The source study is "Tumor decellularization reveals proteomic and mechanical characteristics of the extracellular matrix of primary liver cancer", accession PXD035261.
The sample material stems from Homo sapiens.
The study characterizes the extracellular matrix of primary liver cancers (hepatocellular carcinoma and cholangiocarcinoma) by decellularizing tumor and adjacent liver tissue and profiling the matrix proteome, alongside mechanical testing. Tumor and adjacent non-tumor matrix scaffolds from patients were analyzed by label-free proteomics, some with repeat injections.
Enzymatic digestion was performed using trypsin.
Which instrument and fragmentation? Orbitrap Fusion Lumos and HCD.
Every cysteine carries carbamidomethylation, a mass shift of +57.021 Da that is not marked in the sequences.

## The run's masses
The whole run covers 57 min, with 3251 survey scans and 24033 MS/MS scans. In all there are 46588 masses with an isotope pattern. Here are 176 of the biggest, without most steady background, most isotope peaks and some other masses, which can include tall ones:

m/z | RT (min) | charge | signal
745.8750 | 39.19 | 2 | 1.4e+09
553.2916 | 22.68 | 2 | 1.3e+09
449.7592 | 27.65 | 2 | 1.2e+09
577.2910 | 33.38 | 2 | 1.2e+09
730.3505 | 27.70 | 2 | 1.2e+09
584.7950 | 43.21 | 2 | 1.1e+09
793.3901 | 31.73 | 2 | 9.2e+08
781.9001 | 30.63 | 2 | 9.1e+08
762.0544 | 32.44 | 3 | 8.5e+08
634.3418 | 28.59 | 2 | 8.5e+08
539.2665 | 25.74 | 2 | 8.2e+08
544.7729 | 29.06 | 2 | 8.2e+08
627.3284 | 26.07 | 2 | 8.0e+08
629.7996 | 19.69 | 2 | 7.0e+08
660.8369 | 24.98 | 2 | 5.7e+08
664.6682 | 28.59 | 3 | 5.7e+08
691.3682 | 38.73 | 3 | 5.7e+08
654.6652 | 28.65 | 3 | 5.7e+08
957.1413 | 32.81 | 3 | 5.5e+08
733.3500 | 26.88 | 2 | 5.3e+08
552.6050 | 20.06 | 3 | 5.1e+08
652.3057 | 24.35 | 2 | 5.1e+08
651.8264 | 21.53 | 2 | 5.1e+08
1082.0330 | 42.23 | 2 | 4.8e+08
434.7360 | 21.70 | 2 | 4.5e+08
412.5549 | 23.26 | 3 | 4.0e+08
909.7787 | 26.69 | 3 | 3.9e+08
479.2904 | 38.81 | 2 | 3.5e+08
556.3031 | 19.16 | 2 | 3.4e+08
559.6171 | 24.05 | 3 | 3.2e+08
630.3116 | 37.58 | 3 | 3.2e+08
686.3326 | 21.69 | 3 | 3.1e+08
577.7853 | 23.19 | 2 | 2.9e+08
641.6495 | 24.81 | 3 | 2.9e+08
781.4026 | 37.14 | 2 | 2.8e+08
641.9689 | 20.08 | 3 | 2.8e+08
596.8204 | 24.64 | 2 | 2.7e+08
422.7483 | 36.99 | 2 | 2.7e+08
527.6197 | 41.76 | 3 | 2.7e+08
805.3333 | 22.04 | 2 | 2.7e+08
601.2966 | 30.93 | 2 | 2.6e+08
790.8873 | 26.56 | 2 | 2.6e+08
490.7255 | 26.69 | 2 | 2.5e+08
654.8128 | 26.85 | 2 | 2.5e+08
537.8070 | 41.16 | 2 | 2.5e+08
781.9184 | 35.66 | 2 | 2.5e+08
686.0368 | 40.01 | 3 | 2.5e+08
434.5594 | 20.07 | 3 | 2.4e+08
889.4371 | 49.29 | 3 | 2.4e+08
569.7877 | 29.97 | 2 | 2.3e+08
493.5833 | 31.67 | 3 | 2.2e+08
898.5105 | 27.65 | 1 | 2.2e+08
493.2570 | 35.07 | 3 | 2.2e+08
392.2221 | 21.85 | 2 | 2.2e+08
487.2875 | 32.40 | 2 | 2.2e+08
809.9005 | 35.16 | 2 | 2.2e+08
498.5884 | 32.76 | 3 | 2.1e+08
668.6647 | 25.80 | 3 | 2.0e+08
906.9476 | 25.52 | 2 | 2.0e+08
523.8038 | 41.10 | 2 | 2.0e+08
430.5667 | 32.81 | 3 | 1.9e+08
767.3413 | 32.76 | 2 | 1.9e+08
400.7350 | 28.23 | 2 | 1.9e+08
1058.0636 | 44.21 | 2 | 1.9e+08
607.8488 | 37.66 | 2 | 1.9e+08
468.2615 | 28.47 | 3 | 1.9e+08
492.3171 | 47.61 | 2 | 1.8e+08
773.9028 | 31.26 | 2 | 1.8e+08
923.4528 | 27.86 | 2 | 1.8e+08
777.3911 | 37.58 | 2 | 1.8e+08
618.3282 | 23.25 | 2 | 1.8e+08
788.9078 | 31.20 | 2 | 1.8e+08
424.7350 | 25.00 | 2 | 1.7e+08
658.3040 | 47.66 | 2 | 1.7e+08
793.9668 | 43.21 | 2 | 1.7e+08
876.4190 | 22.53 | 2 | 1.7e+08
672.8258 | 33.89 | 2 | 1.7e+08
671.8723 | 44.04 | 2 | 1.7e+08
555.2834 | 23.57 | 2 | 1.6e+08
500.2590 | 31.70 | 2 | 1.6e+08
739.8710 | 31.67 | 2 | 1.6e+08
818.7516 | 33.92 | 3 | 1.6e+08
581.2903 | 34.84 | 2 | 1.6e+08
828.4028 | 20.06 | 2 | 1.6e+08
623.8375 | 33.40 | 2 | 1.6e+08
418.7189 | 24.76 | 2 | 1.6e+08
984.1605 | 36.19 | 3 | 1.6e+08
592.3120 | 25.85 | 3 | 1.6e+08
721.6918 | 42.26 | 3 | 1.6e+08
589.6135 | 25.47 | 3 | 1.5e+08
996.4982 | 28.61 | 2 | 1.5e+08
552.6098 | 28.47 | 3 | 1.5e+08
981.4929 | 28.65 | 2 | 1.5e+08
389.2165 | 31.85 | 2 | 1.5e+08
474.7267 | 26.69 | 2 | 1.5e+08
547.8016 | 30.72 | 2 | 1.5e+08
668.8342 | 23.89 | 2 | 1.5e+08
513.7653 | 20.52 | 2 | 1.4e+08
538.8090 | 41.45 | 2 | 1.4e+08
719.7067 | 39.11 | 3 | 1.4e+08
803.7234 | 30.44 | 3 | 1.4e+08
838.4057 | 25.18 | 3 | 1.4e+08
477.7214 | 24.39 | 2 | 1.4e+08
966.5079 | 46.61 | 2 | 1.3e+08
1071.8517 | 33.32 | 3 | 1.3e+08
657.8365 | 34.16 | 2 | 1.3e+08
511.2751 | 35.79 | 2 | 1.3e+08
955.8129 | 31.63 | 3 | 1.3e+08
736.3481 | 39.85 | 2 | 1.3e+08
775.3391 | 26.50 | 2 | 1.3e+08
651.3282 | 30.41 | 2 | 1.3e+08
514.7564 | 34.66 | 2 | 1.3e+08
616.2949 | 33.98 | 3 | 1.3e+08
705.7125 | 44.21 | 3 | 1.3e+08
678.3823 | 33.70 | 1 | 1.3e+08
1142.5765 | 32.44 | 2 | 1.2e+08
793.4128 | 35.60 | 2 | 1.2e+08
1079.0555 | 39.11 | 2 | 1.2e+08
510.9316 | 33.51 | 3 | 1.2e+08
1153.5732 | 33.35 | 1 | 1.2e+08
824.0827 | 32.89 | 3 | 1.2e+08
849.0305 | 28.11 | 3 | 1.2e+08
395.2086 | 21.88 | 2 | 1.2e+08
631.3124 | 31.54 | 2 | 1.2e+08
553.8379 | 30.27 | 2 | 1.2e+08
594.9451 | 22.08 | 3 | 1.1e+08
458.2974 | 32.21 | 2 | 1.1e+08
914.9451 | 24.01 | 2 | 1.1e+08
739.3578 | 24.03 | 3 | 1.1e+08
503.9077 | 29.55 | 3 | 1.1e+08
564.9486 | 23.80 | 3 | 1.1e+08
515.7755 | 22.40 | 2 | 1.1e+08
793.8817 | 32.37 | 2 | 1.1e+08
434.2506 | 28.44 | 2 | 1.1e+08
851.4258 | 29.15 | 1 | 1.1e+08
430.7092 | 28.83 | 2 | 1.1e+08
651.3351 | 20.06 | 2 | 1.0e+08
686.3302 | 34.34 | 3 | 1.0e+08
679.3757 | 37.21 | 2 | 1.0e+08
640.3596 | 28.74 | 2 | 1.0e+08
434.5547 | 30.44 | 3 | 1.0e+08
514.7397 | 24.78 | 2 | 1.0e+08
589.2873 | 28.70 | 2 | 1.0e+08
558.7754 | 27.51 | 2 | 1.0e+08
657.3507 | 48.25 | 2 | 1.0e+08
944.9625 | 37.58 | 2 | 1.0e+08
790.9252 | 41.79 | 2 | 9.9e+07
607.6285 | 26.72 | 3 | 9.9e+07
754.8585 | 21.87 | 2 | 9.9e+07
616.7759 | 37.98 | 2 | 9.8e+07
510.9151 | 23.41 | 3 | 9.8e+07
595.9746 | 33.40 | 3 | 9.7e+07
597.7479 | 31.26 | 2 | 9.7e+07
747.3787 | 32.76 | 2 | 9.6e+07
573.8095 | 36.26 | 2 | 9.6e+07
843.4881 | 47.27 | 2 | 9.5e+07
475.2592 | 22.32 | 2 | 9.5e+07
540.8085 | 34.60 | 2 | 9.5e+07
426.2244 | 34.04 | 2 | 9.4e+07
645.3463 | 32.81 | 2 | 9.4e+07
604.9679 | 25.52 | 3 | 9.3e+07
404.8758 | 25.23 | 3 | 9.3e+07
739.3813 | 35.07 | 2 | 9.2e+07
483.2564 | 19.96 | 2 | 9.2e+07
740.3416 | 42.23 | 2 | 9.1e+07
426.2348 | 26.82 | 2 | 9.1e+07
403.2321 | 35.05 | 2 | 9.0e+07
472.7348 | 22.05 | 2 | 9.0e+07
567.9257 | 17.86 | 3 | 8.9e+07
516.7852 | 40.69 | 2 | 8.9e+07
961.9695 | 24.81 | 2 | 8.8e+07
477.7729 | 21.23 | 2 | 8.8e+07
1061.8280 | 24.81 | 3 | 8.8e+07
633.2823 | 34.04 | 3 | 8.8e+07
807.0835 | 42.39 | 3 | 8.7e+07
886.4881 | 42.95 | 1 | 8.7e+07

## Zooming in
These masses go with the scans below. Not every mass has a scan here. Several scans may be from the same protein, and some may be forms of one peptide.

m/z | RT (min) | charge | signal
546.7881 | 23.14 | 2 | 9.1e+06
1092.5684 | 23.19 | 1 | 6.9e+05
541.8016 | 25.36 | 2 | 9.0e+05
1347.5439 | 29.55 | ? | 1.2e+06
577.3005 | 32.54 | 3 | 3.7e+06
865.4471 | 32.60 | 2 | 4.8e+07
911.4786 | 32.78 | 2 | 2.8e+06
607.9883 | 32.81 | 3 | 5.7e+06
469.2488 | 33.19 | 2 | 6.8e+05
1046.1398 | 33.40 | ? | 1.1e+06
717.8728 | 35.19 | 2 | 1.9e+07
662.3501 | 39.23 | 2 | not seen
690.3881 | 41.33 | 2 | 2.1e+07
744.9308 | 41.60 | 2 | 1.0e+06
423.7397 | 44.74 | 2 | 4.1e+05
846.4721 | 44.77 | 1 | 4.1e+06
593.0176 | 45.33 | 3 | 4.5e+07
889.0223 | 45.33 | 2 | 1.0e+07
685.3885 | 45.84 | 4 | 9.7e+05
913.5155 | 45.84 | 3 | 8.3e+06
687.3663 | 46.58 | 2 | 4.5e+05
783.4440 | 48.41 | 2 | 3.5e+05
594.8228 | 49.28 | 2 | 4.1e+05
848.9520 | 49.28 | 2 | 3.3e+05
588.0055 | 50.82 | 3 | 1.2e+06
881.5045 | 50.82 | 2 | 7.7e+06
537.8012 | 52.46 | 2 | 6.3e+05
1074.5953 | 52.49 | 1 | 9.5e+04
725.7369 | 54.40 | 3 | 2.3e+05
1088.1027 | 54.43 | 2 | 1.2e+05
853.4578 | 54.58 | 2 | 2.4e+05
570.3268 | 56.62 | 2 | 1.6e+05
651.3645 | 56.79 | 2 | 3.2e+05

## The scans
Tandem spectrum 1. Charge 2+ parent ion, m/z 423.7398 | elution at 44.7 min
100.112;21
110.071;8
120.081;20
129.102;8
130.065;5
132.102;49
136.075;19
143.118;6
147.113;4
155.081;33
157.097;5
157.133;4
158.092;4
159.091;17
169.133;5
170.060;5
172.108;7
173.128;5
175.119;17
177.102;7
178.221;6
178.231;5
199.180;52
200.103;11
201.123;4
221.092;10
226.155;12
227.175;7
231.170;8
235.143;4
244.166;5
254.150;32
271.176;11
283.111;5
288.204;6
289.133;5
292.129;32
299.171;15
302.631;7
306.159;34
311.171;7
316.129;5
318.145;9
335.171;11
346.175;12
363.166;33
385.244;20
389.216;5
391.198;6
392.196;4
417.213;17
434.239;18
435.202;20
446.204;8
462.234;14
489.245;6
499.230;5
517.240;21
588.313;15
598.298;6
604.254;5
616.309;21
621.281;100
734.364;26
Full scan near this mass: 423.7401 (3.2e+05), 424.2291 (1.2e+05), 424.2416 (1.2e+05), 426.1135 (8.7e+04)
Rank 1: YGAAVPGVL [99%]
Protein: Elastin (ELN, P15502)
Peak labels:
132.102	y1
231.170	y2
385.244	y4
221.092	b2
292.129	b3
363.166	b4
462.234	b5
616.309	b7
598.298	b7-H2O
335.171	a4
434.239	a5
588.313	a7
200.103	GAA internal
254.150	VPG internal
299.171	GAAV internal
136.075	imm. Y

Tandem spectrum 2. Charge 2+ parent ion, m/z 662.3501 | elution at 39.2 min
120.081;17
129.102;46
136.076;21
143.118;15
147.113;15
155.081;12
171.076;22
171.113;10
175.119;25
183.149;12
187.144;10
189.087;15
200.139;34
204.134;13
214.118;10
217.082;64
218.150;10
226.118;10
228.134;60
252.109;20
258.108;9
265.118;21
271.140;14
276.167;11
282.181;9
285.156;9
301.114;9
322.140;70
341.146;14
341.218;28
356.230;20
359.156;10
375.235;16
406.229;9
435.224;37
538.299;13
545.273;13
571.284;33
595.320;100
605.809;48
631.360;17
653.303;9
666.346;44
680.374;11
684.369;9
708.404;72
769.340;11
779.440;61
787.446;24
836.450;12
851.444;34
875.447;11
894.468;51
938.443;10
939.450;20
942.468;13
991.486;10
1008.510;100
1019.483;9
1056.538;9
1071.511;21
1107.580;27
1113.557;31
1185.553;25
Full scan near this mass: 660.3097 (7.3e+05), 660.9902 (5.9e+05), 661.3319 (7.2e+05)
Rank 1: LPGGYGLPYTTGK [99%]
Protein: Elastin (ELN, P15502)
Peak labels:
147.113	y1
204.134	y2
406.229	y4
666.346	y6
836.450	y8
1056.538	y10
1113.557	y11
605.809	y12^2
545.273	b6
129.102	y1-H2O
183.149	a2
136.076	imm. Y

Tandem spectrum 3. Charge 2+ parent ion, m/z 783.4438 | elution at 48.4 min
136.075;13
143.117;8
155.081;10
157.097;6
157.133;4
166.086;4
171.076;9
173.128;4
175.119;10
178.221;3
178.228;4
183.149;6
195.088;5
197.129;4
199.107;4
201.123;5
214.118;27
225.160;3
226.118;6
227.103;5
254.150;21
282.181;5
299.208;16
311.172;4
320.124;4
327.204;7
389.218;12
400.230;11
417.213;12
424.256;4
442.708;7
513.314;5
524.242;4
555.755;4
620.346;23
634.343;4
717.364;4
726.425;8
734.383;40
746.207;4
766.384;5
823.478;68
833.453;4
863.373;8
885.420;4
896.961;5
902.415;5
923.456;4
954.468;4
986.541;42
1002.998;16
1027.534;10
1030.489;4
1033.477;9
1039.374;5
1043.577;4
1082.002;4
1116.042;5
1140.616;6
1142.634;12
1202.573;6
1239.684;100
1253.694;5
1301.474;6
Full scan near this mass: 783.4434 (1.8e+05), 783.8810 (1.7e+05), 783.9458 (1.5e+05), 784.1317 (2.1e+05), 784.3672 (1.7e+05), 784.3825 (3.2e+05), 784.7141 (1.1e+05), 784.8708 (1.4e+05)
Rank 1: GVGLPGVYPGGVLPGAR [99%]
Protein: Elastin (ELN, P15502)
Peak labels:
175.119	y1
400.230	y4
513.314	y5
726.425	y8
823.478	y9
986.541	y10
1142.634	y12
1239.684	y13
620.346	y13^2
157.097	b2
214.118	b3
327.204	b4
424.256	b5
299.208	a4
155.081	PG internal
226.118	PGA internal
254.150	PGV internal
311.172	PGGV internal
417.213	PGVY internal
136.075	imm. Y

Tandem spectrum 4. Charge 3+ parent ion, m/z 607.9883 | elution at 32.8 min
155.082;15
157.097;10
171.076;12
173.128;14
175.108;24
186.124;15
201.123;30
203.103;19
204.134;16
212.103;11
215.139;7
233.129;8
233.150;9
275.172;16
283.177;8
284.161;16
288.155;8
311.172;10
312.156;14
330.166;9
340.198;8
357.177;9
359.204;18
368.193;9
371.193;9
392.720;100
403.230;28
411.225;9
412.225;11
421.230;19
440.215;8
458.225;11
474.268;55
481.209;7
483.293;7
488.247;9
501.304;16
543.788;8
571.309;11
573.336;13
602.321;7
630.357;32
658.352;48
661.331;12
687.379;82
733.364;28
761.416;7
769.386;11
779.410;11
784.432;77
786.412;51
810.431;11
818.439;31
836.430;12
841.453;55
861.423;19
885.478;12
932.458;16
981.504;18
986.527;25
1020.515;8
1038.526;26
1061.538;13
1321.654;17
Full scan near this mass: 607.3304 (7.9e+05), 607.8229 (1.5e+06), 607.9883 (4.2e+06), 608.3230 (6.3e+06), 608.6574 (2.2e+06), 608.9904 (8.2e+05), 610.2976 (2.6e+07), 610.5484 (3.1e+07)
Rank 1: TTGKLPYGYGPGGVAGAAGK [99%]
Protein: Elastin (ELN, P15502)
Peak labels:
204.134	y2
275.172	y3
403.230	y5
474.268	y6
573.336	y7
630.357	y8
687.379	y9
784.432	y10
392.720	y10^2
841.453	y11
421.230	y11^2
1061.538	y13
1321.654	y15
661.331	y15^2
810.431	y18^2
203.103	b2
501.304	b5
761.416	b7
818.439	b8
981.504	b9
1038.526	b10
186.124	y2-H2O
371.193	b4-NH3
483.293	b5-H2O
1020.515	b10-H2O
175.108	a2
155.082	GP internal
157.097	GV internal
212.103	GPG internal
311.172	PGGV internal
481.209	PYGY internal

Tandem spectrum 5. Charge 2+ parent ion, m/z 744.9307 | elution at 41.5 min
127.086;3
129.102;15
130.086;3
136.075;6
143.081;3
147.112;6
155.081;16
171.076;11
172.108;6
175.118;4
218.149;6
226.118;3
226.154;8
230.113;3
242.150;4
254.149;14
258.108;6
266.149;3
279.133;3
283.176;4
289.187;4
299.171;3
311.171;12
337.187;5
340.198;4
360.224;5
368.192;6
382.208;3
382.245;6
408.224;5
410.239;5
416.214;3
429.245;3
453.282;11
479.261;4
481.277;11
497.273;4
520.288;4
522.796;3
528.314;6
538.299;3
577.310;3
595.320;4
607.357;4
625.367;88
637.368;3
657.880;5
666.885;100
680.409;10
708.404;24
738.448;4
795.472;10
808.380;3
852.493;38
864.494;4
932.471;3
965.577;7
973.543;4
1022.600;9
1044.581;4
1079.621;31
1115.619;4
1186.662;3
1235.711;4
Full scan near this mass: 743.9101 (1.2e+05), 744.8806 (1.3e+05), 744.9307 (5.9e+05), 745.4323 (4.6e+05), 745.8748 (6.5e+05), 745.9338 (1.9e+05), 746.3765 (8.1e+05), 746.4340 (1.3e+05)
Rank 1: GVPGVGGLGGIPPAAAAK [99%]
Protein: Elastin (ELN, P15502)
Peak labels:
147.112	y1
218.149	y2
289.187	y3
360.224	y4
528.314	y6
625.367	y7
738.448	y8
795.472	y9
852.493	y10
965.577	y11
1022.600	y12
1079.621	y13
1235.711	y15
666.885	y16^2
254.149	b3
311.171	b4
410.239	b5
637.368	b8
864.494	b11
130.086	y1-NH3
129.102	a2
226.154	a3
283.176	a4
382.245	a5
127.086	PG-CO internal
143.081	AA internal
155.081	PG internal
266.149	PPA internal
337.187	PPAA internal
368.192	PGVGG internal
382.208	PAAAA internal
408.224	PPAAA internal
479.261	PPAAAA internal
481.277	PGVGGL internal

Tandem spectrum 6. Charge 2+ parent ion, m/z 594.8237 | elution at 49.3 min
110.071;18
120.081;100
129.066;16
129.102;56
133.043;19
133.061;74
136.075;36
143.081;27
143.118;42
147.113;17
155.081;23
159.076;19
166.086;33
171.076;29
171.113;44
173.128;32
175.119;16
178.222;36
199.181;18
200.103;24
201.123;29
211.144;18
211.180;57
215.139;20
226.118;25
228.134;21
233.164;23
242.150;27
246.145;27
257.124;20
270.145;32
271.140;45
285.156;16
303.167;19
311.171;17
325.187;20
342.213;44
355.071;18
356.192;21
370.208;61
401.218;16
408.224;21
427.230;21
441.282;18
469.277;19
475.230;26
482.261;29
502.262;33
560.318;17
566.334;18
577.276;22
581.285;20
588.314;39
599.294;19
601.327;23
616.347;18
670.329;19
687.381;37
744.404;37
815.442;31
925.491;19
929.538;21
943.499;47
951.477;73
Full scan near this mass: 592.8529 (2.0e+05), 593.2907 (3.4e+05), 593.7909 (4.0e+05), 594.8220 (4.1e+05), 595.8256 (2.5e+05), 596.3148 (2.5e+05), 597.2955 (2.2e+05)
Rank 1: AAQFGLVGAAGLGG [99%]
Protein: Elastin (ELN, P15502)
Peak labels:
133.061	y2
246.145	y3
303.167	y4
502.262	y7
601.327	y8
143.081	b2
271.140	b3
475.230	b5
588.314	b6
687.381	b7
744.404	b8
815.442	b9
943.499	b11
228.134	y3-H2O
285.156	y4-H2O
925.491	b11-H2O
560.318	a6
200.103	GAA internal
242.150	AGL internal
257.124	GAAG internal
120.081	imm. F

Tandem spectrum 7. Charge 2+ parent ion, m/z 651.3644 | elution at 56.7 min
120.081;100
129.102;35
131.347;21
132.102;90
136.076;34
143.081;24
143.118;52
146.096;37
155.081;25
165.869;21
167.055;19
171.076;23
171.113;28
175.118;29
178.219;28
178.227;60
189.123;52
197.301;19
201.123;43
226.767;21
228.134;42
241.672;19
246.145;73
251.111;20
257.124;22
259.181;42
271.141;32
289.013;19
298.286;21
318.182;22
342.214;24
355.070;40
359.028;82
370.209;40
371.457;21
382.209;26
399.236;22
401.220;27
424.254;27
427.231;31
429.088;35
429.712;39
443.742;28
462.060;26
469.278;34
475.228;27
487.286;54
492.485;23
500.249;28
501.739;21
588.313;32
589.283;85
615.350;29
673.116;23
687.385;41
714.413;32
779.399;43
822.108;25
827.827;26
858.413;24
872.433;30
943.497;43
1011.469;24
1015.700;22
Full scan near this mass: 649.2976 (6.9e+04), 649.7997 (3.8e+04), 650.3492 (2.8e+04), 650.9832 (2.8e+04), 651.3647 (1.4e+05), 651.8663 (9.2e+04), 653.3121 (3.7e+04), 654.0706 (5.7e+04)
Compared with scan 6, this peptide measures about 113.08 Da heavier. The peaks in common include that scan's b2, b3, b5, b6, b7 and b11. Shifted by that mass: that scan's y2 to 246.145 (y3 here), y7 to 615.350 (y8 here), y8 to 714.413 (y9 here).
Rank 1: AAQFGLVGAAGLGGL [99%]
Protein: Elastin (ELN, P15502)
Peak labels:
132.102	y1
189.123	y2
246.145	y3
487.286	y6
615.350	y8
714.413	y9
143.081	b2
271.141	b3
475.228	b5
588.313	b6
687.385	b7
943.497	b11
171.113	y2-H2O
228.134	y3-H2O
257.124	GAAG internal
318.182	FGL internal
120.081	imm. F

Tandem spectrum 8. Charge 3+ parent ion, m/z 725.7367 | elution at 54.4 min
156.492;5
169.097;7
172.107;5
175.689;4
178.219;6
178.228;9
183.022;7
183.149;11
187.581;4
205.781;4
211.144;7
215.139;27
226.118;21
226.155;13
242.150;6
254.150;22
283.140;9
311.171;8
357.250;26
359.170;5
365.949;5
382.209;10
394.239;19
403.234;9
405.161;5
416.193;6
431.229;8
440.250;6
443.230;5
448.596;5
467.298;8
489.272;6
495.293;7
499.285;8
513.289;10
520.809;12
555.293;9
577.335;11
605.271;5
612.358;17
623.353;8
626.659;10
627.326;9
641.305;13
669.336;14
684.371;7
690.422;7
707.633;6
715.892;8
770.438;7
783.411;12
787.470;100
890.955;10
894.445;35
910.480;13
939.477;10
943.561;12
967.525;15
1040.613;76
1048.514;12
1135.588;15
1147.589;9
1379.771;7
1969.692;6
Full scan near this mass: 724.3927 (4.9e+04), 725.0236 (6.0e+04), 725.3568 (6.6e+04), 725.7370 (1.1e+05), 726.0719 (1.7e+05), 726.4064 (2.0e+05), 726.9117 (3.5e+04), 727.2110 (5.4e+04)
Rank 1: AGIPGVGPFGGPQPGVPLGYPIK [90%]
Protein: Elastin (ELN, P15502)
Peak labels:
357.250	y3
577.335	y5
690.422	y6
787.470	y7
394.239	y7^2
943.561	y9
1040.613	y10
520.809	y10^2
1379.771	y14
967.525	y20^2
242.150	b3
495.293	b6
910.480	b11
1135.588	b13
770.438	y7-NH3
467.298	a6
183.149	IP-CO internal
211.144	IP internal
226.118	PQ internal
254.150	PGV internal
283.140	GPQ internal
311.171	PGVG internal
359.170	GPFG internal
382.209	QPGV internal
431.229	PLGY internal
555.293	PGVGPF internal

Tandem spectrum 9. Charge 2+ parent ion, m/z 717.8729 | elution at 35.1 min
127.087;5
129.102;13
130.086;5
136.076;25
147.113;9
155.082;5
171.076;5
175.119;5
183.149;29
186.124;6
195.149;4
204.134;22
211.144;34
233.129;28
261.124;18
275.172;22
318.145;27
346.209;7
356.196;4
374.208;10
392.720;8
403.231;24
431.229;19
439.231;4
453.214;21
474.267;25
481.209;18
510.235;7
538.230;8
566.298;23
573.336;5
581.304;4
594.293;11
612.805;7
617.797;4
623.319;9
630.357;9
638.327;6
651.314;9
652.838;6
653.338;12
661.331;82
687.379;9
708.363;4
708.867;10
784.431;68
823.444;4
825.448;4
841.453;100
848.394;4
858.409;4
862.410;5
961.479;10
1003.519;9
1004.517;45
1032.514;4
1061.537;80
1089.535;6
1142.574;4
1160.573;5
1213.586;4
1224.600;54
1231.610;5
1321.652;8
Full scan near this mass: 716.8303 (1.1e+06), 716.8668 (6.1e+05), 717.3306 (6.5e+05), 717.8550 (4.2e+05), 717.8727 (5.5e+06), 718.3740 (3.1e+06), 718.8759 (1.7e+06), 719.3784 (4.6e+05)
Relative to scan 4, the neutral mass is about 387.21 Da lighter. Recurring here: scan 4's y8, y9, y10, y10^2, y11, y13, y15 and y15^2. Shifted by that mass: scan 4's b7 to 374.208 (b3 here), b8 to 431.229 (b4 here), b9 to 594.293 (b5 here), b10 to 651.314 (b6 here).
Rank 1: LPYGYGPGGVAGAAGK [99%]
Protein: Elastin (ELN, P15502)
Peak labels:
147.113	y1
204.134	y2
275.172	y3
346.209	y4
403.231	y5
474.267	y6
573.336	y7
630.357	y8
687.379	y9
784.431	y10
392.720	y10^2
841.453	y11
1004.517	y12
1061.537	y13
1224.600	y14
612.805	y14^2
1321.652	y15
661.331	y15^2
211.144	b2
374.208	b3
431.229	b4
594.293	b5
651.314	b6
862.410	b9
961.479	b10
1032.514	b11
1089.535	b12
1160.573	b13
1231.610	b14
129.102	y1-H2O
130.086	y1-NH3
186.124	y2-H2O
356.196	b3-H2O
1142.574	b13-H2O
183.149	a2
566.298	a5
623.319	a6
708.867	precursor-H2O^2
127.087	GP-CO internal
155.082	GP internal
233.129	PY-CO internal
261.124	PY internal
318.145	PYG internal
439.231	PGGVAG internal
481.209	PYGY internal
538.230	PYGYG internal
136.076	imm. Y

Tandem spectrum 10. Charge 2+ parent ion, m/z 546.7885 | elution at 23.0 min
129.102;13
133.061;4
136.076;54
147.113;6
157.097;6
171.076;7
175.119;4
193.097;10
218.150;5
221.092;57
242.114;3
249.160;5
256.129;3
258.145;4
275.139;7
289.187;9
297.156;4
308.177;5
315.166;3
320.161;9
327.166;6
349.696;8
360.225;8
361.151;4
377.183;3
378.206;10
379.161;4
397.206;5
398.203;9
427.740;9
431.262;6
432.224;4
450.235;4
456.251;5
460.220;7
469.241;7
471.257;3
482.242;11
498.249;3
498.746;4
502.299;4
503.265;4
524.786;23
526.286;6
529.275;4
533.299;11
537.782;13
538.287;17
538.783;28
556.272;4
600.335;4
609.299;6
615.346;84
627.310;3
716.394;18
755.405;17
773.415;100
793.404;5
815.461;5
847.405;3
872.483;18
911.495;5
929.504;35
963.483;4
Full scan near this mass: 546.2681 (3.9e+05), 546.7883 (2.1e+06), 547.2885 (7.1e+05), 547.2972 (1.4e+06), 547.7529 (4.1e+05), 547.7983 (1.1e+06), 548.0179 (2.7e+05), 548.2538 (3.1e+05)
Rank 1: YGVGTP(+15.99)AAAAAK [90%]
Protein: a variant or close relative of Elastin (ELN, P15502)
Peak labels:
147.113	y1
218.150	y2
289.187	y3
360.225	y4
431.262	y5
502.299	y6
615.346	y7
308.177	y7^2
716.394	y8
773.415	y9
872.483	y10
929.504	y11
221.092	b2
320.161	b3
377.183	b4
129.102	y1-H2O
349.696	y8-H2O^2
755.405	y9-H2O
378.206	y9-H2O^2
427.740	y10-H2O^2
911.495	y11-H2O
456.251	y11-H2O^2
460.220	b5-H2O
193.097	a2
537.782	precursor-H2O^2
157.097	GV internal
256.129	P(+15.99)AA internal
258.145	VGT internal
315.166	GVGT internal
327.166	P(+15.99)AAA internal
398.203	P(+15.99)AAAA internal
469.241	P(+15.99)AAAAA internal
136.076	imm. Y
538.287	precursor-H2O^2+i

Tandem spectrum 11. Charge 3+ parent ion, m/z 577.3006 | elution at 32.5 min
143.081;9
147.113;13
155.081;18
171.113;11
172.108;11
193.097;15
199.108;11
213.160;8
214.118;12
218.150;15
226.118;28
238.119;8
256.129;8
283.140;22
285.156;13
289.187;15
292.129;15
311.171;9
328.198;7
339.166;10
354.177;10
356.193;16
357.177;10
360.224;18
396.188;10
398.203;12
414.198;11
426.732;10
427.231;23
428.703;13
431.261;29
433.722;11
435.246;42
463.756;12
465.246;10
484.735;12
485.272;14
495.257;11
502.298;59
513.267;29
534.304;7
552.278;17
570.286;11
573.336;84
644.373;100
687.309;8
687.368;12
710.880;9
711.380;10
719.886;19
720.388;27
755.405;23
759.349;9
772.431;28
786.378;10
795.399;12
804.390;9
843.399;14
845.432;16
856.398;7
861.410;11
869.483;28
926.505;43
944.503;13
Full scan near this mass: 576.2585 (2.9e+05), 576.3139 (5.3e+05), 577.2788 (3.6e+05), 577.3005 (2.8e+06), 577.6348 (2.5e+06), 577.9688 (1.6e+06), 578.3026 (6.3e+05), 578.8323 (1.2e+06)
Rank 1: AGYPTGTGVGPQAAAAAAAK [99%]
Protein: Elastin (ELN, P15502)
Peak labels:
147.113	y1
218.150	y2
289.187	y3
360.224	y4
431.261	y5
502.298	y6
573.336	y7
644.373	y8
772.431	y9
869.483	y10
435.246	y10^2
926.505	y11
463.756	y11^2
719.886	y17^2
292.129	b3
804.390	b9
861.410	b10
485.272	y6-NH3
755.405	y9-NH3
426.732	y10-NH3^2
710.880	y17-H2O^2
711.380	y17-NH3^2
687.309	b8-H2O
786.378	b9-H2O
843.399	b10-H2O
143.081	AA internal
155.081	GP internal
171.113	PT-CO internal
199.108	PT internal
214.118	GVG internal
226.118	PQ internal
238.119	PTG-H2O internal
256.129	PTG internal
283.140	GPQ internal
285.156	AAAA internal
311.171	GVGP internal
354.177	GPQA internal
357.177	PTGT internal
414.198	PTGTG internal
513.267	PTGTGV internal
720.388	y17^2+i

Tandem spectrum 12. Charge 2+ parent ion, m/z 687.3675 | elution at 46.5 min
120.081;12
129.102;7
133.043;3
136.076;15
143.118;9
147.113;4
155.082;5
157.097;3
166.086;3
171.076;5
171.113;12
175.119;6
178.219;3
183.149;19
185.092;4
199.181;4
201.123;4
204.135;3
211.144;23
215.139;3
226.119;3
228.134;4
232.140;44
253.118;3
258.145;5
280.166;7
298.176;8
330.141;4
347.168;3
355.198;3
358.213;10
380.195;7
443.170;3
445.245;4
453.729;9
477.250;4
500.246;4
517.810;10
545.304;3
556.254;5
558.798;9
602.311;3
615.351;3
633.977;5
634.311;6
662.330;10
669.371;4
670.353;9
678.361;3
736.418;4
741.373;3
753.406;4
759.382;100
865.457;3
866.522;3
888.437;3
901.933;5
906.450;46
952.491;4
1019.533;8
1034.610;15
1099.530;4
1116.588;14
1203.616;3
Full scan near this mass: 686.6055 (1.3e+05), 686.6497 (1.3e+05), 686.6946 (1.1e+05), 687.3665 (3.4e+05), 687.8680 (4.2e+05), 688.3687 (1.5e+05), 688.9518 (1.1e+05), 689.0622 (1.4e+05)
Rank 1: GLSPIFPGGACLGK [99%]
Protein: Elastin (ELN, P15502)
Peak labels:
147.113	y1
204.135	y2
477.250	y4
662.330	y7
759.382	y8
380.195	y8^2
906.450	y9
453.729	y9^2
1019.533	y10
1116.588	y11
558.798	y11^2
1203.616	y12
602.311	y12^2
171.113	b2
258.145	b3
355.198	b4
615.351	b6
129.102	y1-H2O
143.118	a2
678.361	precursor-H2O^2
155.082	PG internal
157.097	SP-CO internal
183.149	PI-CO internal
185.092	SP internal
201.123	LS internal
211.144	PI internal
280.166	LSP-H2O internal
298.176	LSP internal
358.213	PIF internal
443.170	PGGAC internal
445.245	SPIF internal
556.254	PGGACL internal
120.081	imm. F
133.043	imm. C(cam)

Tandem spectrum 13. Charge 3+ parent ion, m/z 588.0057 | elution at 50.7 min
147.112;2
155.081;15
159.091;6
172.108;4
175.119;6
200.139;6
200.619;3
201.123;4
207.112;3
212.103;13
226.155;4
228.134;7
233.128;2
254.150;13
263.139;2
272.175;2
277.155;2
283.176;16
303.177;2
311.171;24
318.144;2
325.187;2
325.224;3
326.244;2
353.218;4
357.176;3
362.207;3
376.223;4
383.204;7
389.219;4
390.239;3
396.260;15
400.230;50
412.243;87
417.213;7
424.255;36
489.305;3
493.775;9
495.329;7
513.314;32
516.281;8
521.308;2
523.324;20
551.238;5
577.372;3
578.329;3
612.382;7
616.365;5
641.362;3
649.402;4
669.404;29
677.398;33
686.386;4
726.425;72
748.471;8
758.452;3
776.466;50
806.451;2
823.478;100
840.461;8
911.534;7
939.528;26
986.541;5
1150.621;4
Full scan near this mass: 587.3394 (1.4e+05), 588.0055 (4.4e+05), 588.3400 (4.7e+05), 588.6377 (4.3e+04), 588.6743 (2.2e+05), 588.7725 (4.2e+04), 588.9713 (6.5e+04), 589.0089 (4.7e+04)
Compared with scan 3, this peptide measures about 196.12 Da heavier. The peaks in common include that scan's y1, y4, y5, y8, y9 and y10. Shifted by that mass: scan 3's b2 to 353.218 (b4 here), b4 to 523.324 (b6 here).
Rank 1: VPGVGLPGVYPGGVLPGAR [99%]
Protein: Elastin (ELN, P15502)
Peak labels:
175.119	y1
303.177	y3
400.230	y4
200.619	y4^2
513.314	y5
612.382	y6
669.404	y7
726.425	y8
823.478	y9
412.243	y9^2
986.541	y10
493.775	y10^2
254.150	b3
353.218	b4
523.324	b6
677.398	b8
776.466	b9
939.528	b10
1150.621	b13
383.204	y4-NH3
806.451	y9-NH3
758.452	b9-H2O
226.155	a3
325.224	a4
495.329	a6
649.402	a8
748.471	a9
911.534	a10
155.081	PG internal
212.103	PGG internal
263.139	VY internal
311.171	PGVG internal
318.144	YPG internal
325.187	GLPG internal
417.213	PGVY internal
424.255	PGVGL internal
521.308	PGVGLP internal

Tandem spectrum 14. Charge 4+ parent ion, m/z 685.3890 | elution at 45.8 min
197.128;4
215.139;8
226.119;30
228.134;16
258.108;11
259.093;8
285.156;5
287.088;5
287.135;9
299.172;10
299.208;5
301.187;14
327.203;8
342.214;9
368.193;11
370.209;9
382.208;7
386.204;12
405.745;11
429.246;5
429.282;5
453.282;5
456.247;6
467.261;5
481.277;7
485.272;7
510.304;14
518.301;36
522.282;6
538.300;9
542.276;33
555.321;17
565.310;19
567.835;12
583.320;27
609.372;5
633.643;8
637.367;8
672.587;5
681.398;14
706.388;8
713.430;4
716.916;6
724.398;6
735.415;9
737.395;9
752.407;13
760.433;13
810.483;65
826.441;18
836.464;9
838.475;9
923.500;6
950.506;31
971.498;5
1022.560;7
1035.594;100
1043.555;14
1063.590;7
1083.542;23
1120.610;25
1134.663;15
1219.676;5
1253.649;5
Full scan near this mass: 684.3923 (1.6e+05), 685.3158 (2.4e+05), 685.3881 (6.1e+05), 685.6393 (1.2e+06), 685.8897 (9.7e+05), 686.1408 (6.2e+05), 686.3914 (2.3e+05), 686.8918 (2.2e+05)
Rank 1: AGAGLGGVPGVGGLGVSAGAVVPQPGAGVKPGK [99%]
Protein: Elastin (ELN, P15502)
Peak labels:
301.187	y3
429.282	y4
713.430	y8
810.483	y9
405.745	y9^2
1035.594	y11
518.301	y11^2
1134.663	y12
567.835	y12^2
681.398	y15^2
716.916	y16^2
760.433	y17^2
838.475	y19^2
370.209	b5
583.320	b8
737.395	b10
836.464	b11
950.506	b13
1063.590	b14
1120.610	b15
1219.676	b16
565.310	b8-H2O
342.214	a5
555.321	a8
197.128	VP internal
226.119	PQ internal
228.134	GLG internal
285.156	GLGG internal
287.135	SAGA internal
299.172	GAGL internal
327.203	LGGV internal
368.193	PGVGG internal
382.208	PGAGV internal
481.277	PGVGGL internal
510.304	PGAGVK internal

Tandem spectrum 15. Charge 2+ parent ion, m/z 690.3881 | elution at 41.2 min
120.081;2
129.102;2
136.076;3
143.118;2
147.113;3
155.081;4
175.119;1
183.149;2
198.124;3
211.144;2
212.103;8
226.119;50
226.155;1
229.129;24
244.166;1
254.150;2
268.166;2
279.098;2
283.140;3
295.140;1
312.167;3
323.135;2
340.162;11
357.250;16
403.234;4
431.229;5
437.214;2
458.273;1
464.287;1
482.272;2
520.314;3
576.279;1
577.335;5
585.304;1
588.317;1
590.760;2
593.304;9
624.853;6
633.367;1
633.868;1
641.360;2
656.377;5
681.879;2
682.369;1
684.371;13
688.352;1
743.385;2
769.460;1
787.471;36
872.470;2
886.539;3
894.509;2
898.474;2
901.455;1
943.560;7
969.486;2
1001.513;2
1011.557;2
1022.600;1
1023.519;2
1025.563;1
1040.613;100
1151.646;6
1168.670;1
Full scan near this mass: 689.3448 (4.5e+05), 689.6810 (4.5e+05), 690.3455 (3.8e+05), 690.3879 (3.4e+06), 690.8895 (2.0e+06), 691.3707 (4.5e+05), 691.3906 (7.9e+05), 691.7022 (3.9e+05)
Relative to scan 8, the neutral mass is about 795.43 Da lighter. The peaks in common include that scan's y3, y5, y7, y9 and y10. Moved by the same mass: scan 8's b13 to 340.162 (b4 here).
Rank 1: GGPQPGVPLGYPIK [99%]
Protein: Elastin (ELN, P15502)
Peak labels:
147.113	y1
357.250	y3
520.314	y4
577.335	y5
787.471	y7
886.539	y8
943.560	y9
1040.613	y10
1168.670	y11
633.367	y12^2
212.103	b3
340.162	b4
437.214	b5
593.304	b7
1023.519	b11
129.102	y1-H2O
1151.646	y11-NH3
624.853	y12-NH3^2
323.135	b4-NH3
576.279	b7-NH3
312.167	a4
681.879	precursor-NH3^2
155.081	GP internal
183.149	PL-CO internal
198.124	PQ-CO internal
211.144	PL internal
226.119	PQ internal
254.150	PGV internal
268.166	PLG internal
283.140	GPQ internal
431.229	PLGY internal
464.287	PGVPL internal
136.076	imm. Y
633.868	y12^2+i

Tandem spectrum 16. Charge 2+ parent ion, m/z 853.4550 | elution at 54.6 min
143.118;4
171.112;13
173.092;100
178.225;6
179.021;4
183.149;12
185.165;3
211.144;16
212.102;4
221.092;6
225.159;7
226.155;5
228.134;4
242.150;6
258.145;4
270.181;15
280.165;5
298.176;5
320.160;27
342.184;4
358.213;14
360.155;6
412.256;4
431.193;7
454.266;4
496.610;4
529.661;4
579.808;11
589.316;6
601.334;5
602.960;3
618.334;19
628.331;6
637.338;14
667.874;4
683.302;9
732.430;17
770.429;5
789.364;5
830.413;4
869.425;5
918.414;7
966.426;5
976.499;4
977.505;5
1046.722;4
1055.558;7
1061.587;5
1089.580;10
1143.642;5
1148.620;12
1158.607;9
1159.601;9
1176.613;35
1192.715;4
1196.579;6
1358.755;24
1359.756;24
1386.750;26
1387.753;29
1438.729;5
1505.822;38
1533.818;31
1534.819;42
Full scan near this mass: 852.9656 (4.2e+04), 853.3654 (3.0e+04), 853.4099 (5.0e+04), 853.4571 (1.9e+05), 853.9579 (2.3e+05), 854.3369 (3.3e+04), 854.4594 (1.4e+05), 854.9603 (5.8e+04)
Rank 1: YGVAARPGFGLSPIFPG [99%]
Protein: a variant or close relative of Elastin (ELN, P15502)
Peak labels:
173.092	y2
221.092	b2
320.160	b3
618.334	b6
976.499	b10
1089.580	b11
1176.613	b12
637.338	b13^2
1386.750	b14
1533.818	b15
1158.607	b12-H2O
579.808	b12-H2O^2
628.331	b13-H2O^2
1061.587	a11
1148.620	a12
1358.755	a14
1505.822	a15
143.118	VA-CO internal
171.112	VA internal
183.149	PI-CO internal
211.144	PI internal
228.134	GVA internal
242.150	VAA internal
258.145	GLS internal
280.165	LSP-H2O internal
298.176	LSP internal
358.213	PIF internal
977.505	b10+i
1159.601	b12-H2O+i
1359.756	a14+i
1387.753	b14+i
1534.819	b15+i

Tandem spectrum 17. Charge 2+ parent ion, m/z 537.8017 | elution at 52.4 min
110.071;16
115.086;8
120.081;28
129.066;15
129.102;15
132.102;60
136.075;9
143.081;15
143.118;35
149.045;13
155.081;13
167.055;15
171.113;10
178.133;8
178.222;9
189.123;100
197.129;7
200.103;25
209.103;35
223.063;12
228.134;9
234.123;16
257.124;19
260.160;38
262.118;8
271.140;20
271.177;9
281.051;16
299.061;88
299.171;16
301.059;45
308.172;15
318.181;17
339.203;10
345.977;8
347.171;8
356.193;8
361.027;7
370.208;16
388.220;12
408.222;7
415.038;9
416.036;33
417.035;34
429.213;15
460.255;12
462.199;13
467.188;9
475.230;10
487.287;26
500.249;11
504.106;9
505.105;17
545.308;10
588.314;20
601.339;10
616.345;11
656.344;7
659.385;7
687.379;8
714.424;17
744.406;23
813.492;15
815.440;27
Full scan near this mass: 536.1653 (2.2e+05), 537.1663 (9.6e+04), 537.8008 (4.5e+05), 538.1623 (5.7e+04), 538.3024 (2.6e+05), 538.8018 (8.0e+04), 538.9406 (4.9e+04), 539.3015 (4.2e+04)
Relative to scan 6, the neutral mass is about 114.04 Da lighter. Shared peaks include scan 6's b2, b3, b5, b6, b7, b8 and b9. Moved by the same mass: that scan's y3 to 132.102 (y1 here), y4 to 189.123 (y2 here), y7 to 388.220 (y5 here), y8 to 487.287 (y6 here).
Rank 1: AAQFGLVGAAGL [99%]
Protein: Elastin (ELN, P15502)
Peak labels:
132.102	y1
189.123	y2
260.160	y3
388.220	y5
487.287	y6
143.081	b2
271.140	b3
475.230	b5
588.314	b6
687.379	b7
744.406	b8
815.440	b9
171.113	y2-H2O
115.086	a2
659.385	a7
200.103	GAA internal
228.134	VGA internal
257.124	GAAG internal
299.171	VGAA internal
318.181	FGL internal
347.171	AQF internal
120.081	imm. F

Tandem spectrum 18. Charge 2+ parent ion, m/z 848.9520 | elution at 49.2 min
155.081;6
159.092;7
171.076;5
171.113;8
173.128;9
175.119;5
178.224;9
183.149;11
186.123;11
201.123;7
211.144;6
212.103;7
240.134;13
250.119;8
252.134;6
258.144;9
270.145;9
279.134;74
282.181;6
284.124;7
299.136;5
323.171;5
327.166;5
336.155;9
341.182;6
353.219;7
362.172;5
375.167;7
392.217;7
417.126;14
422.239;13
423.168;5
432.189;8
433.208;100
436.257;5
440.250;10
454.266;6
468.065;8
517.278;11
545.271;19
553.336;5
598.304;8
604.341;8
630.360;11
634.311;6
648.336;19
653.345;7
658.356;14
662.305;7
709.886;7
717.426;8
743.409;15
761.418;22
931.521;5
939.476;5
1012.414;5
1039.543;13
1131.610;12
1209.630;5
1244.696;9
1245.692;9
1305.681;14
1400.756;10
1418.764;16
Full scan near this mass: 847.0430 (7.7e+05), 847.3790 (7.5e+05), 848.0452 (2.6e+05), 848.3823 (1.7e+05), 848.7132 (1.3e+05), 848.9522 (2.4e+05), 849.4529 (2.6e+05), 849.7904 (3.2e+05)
Rank 1: LPGGYGLPYTTGKLPY [85%]
Protein: Elastin (ELN, P15502)
Peak labels:
279.134	y2
392.217	y3
1039.543	y9
211.144	b2
545.271	b6
658.356	b7
1305.681	b13
653.345	b13^2
1418.764	b14
709.886	b14^2
761.418	y7-H2O
1400.756	b14-H2O
183.149	a2
517.278	a6
630.360	a7
212.103	PGG internal
362.172	PYT internal
375.167	PGGY internal
432.189	PGGYG internal
648.336	PYTTGK internal

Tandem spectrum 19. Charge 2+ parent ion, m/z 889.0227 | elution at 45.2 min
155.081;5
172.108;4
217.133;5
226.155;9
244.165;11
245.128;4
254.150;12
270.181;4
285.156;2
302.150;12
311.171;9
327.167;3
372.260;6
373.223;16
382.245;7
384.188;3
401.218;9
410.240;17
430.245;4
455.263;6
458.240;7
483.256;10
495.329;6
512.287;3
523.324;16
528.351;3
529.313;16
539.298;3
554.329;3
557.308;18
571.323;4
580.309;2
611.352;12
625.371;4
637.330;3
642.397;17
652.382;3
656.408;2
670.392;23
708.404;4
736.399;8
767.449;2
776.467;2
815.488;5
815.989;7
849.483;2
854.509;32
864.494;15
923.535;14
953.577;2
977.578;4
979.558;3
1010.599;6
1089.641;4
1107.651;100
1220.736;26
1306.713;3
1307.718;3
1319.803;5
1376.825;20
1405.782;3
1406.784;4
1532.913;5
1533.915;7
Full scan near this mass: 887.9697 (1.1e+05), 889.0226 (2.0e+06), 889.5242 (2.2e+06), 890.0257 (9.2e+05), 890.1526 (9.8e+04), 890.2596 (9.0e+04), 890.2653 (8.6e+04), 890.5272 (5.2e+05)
Rank 1: FPGVGVLPGVPTGAGVKPK [99%]
Protein: Elastin (ELN, P15502)
Peak labels:
244.165	y2
372.260	y3
528.351	y5
656.408	y7
854.509	y9
953.577	y10
1010.599	y11
1107.651	y12
554.329	y12^2
1220.736	y13
1319.803	y14
1376.825	y15
1532.913	y17
815.488	y18^2
245.128	b2
302.150	b3
401.218	b4
458.240	b5
557.308	b6
670.392	b7
767.449	b8
923.535	b10
1306.713	b15
1405.782	b16
226.155	y2-H2O
1089.641	y12-H2O
539.298	b6-H2O
652.382	b7-H2O
217.133	a2
373.223	a4
430.245	a5
529.313	a6
642.397	a7
155.081	PG internal
254.150	PGV internal
270.181	GVL internal
285.156	GAGV internal
311.171	PGVG internal
327.167	PTGA internal
382.245	GVKP internal
384.188	PTGAG internal
410.240	PGVGV internal
483.256	PTGAGV internal
523.324	PGVGVL internal
815.989	y18^2+i
1307.718	b15+i
1406.784	b16+i
1533.915	y17+i

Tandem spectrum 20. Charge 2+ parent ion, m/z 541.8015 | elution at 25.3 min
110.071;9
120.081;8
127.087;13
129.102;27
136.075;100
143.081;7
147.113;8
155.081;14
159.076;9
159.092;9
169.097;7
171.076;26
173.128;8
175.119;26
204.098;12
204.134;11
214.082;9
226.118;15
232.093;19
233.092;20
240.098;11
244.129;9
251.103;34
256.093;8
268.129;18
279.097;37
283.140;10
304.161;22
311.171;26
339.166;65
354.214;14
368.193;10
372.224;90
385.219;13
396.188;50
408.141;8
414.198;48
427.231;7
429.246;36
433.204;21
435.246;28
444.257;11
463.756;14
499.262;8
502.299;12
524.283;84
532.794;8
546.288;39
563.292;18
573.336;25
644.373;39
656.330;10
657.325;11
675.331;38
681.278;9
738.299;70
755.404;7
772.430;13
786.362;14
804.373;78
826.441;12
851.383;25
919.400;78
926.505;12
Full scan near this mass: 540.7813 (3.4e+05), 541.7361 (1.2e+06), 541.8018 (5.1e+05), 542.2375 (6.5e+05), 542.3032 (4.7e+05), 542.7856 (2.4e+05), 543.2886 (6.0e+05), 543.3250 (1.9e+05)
Relative to scan 11, the neutral mass is about 647.29 Da lighter. Recurring here: that scan's y1, y6, y7, y8, y9, y10^2, y11 and y11^2.
Rank 1: GVGPQAAAAAAAK [99%]
Protein: Elastin (ELN, P15502)
Peak labels:
147.113	y1
502.299	y6
573.336	y7
644.373	y8
772.430	y9
435.246	y10^2
926.505	y11
463.756	y11^2
311.171	b4
755.404	y9-NH3
563.292	b7-H2O
129.102	a2
532.794	precursor-H2O^2

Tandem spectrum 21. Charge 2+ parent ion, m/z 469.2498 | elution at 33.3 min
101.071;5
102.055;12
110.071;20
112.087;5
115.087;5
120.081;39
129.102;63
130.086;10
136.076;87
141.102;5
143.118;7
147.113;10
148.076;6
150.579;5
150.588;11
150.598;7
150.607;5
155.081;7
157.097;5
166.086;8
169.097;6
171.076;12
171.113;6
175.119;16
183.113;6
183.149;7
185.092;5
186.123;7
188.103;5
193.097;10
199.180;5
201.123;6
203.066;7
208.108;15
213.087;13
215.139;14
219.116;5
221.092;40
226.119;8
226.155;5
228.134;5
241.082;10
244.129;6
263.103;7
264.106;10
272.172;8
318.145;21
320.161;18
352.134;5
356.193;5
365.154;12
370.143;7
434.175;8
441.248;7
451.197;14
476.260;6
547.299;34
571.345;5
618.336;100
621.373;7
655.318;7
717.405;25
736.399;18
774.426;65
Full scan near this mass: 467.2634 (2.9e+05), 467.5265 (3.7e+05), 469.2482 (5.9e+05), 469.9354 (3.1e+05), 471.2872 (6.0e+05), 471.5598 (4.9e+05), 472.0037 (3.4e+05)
Relative to scan 16, the neutral mass is about 768.41 Da lighter. Recurring here: that scan's b2, b3 and b6.
Rank 1: YGVAARPGF [99%]
Protein: a variant or close relative of Elastin (ELN, P15502)
Peak labels:
166.086	y1
476.260	y4
547.299	y5
717.405	y7
774.426	y8
221.092	b2
320.161	b3
618.336	b6
148.076	y1-H2O
193.097	a2
129.102	GV-CO internal
143.118	VA-CO internal
155.081	PG internal
157.097	GV internal
171.113	VA internal
228.134	GVA internal
112.087	imm. R-NH3
120.081	imm. F
136.076	imm. Y

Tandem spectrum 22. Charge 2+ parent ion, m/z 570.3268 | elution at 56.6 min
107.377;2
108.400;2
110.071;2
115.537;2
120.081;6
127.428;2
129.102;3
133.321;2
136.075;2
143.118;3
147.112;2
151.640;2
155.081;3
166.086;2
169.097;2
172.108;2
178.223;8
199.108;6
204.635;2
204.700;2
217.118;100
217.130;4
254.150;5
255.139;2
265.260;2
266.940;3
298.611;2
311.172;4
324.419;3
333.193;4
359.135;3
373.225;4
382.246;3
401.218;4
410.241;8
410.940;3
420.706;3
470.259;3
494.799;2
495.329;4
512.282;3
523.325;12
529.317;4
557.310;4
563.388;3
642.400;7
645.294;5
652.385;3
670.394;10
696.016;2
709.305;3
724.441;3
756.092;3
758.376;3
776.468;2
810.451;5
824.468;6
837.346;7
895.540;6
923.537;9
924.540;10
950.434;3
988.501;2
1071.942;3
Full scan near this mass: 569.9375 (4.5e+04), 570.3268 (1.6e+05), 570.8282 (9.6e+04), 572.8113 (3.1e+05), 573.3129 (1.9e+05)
Against scan 19, this peptide measures about 637.39 Da lighter. Recurring here: that scan's b4, b6, b7 and b10. Moved by the same mass: that scan's y9 to 217.118 (y2 here), y12 to 470.259 (y5 here).
Rank 1: FPGVGVLPGVPT [99%]
Protein: Elastin (ELN, P15502)
Peak labels:
217.118	y2
470.259	y5
401.218	b4
557.310	b6
670.394	b7
824.468	b9
923.537	b10
199.108	y2-H2O
652.385	b7-H2O
373.225	a4
529.317	a6
642.400	a7
895.540	a10
155.081	PG internal
254.150	PGV internal
311.172	PGVG internal
410.241	PGVGV internal
523.325	PGVGVL internal
120.081	imm. F
924.540	b10+i

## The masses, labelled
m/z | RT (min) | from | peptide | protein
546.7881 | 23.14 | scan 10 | YGVGTP(+15.99)AAAAAK | a variant or close relative of ELN
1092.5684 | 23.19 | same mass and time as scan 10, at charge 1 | YGVGTP(+15.99)AAAAAK | a variant or close relative of ELN
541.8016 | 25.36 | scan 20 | GVGPQAAAAAAAK | ELN
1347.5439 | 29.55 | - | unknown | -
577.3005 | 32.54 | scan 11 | AGYPTGTGVGPQAAAAAAAK | ELN
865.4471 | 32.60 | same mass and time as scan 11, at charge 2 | AGYPTGTGVGPQAAAAAAAK | ELN
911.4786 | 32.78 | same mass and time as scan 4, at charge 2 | TTGKLPYGYGPGGVAGAAGK | ELN
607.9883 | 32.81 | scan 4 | TTGKLPYGYGPGGVAGAAGK | ELN
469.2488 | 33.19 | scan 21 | YGVAARPGF | a variant or close relative of ELN
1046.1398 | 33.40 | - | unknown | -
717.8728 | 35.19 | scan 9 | LPYGYGPGGVAGAAGK | ELN
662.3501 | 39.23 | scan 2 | LPGGYGLPYTTGK | ELN
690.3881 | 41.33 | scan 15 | GGPQPGVPLGYPIK | ELN
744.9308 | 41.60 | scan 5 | GVPGVGGLGGIPPAAAAK | ELN
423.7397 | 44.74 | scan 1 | YGAAVPGVL | ELN
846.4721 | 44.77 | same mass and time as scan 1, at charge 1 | YGAAVPGVL | ELN
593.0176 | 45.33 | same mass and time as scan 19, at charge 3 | FPGVGVLPGVPTGAGVKPK | ELN
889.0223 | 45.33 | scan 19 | FPGVGVLPGVPTGAGVKPK | ELN
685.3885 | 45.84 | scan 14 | AGAGLGGVPGVGGLGVSAGAVVPQPGAGVKPGK | ELN
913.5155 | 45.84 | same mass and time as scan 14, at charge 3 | AGAGLGGVPGVGGLGVSAGAVVPQPGAGVKPGK | ELN
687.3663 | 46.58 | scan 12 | GLSPIFPGGACLGK | ELN
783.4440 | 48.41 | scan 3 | GVGLPGVYPGGVLPGAR | ELN
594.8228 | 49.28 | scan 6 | AAQFGLVGAAGLGG | ELN
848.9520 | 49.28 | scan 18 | LPGGYGLPYTTGKLPY | ELN
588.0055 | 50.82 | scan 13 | VPGVGLPGVYPGGVLPGAR | ELN
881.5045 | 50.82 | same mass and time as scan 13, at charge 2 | VPGVGLPGVYPGGVLPGAR | ELN
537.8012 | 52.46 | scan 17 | AAQFGLVGAAGL | ELN
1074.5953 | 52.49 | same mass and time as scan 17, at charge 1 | AAQFGLVGAAGL | ELN
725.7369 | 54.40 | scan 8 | AGIPGVGPFGGPQPGVPLGYPIK | ELN
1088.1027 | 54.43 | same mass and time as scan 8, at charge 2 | AGIPGVGPFGGPQPGVPLGYPIK | ELN
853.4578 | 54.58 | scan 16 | YGVAARPGFGLSPIFPG | a variant or close relative of ELN
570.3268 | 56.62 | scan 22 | FPGVGVLPGVPT | ELN
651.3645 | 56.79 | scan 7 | AAQFGLVGAAGLGGL | ELN

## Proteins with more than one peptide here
- Scans 1, 2, 3, 4, 5, 6, 7, 8, 9, 10, 11, 12, 13, 14, 15, 16, 17, 18, 19, 20, 21 and 22: 22 peptides of Elastin (ELN, P15502) or of its close relatives.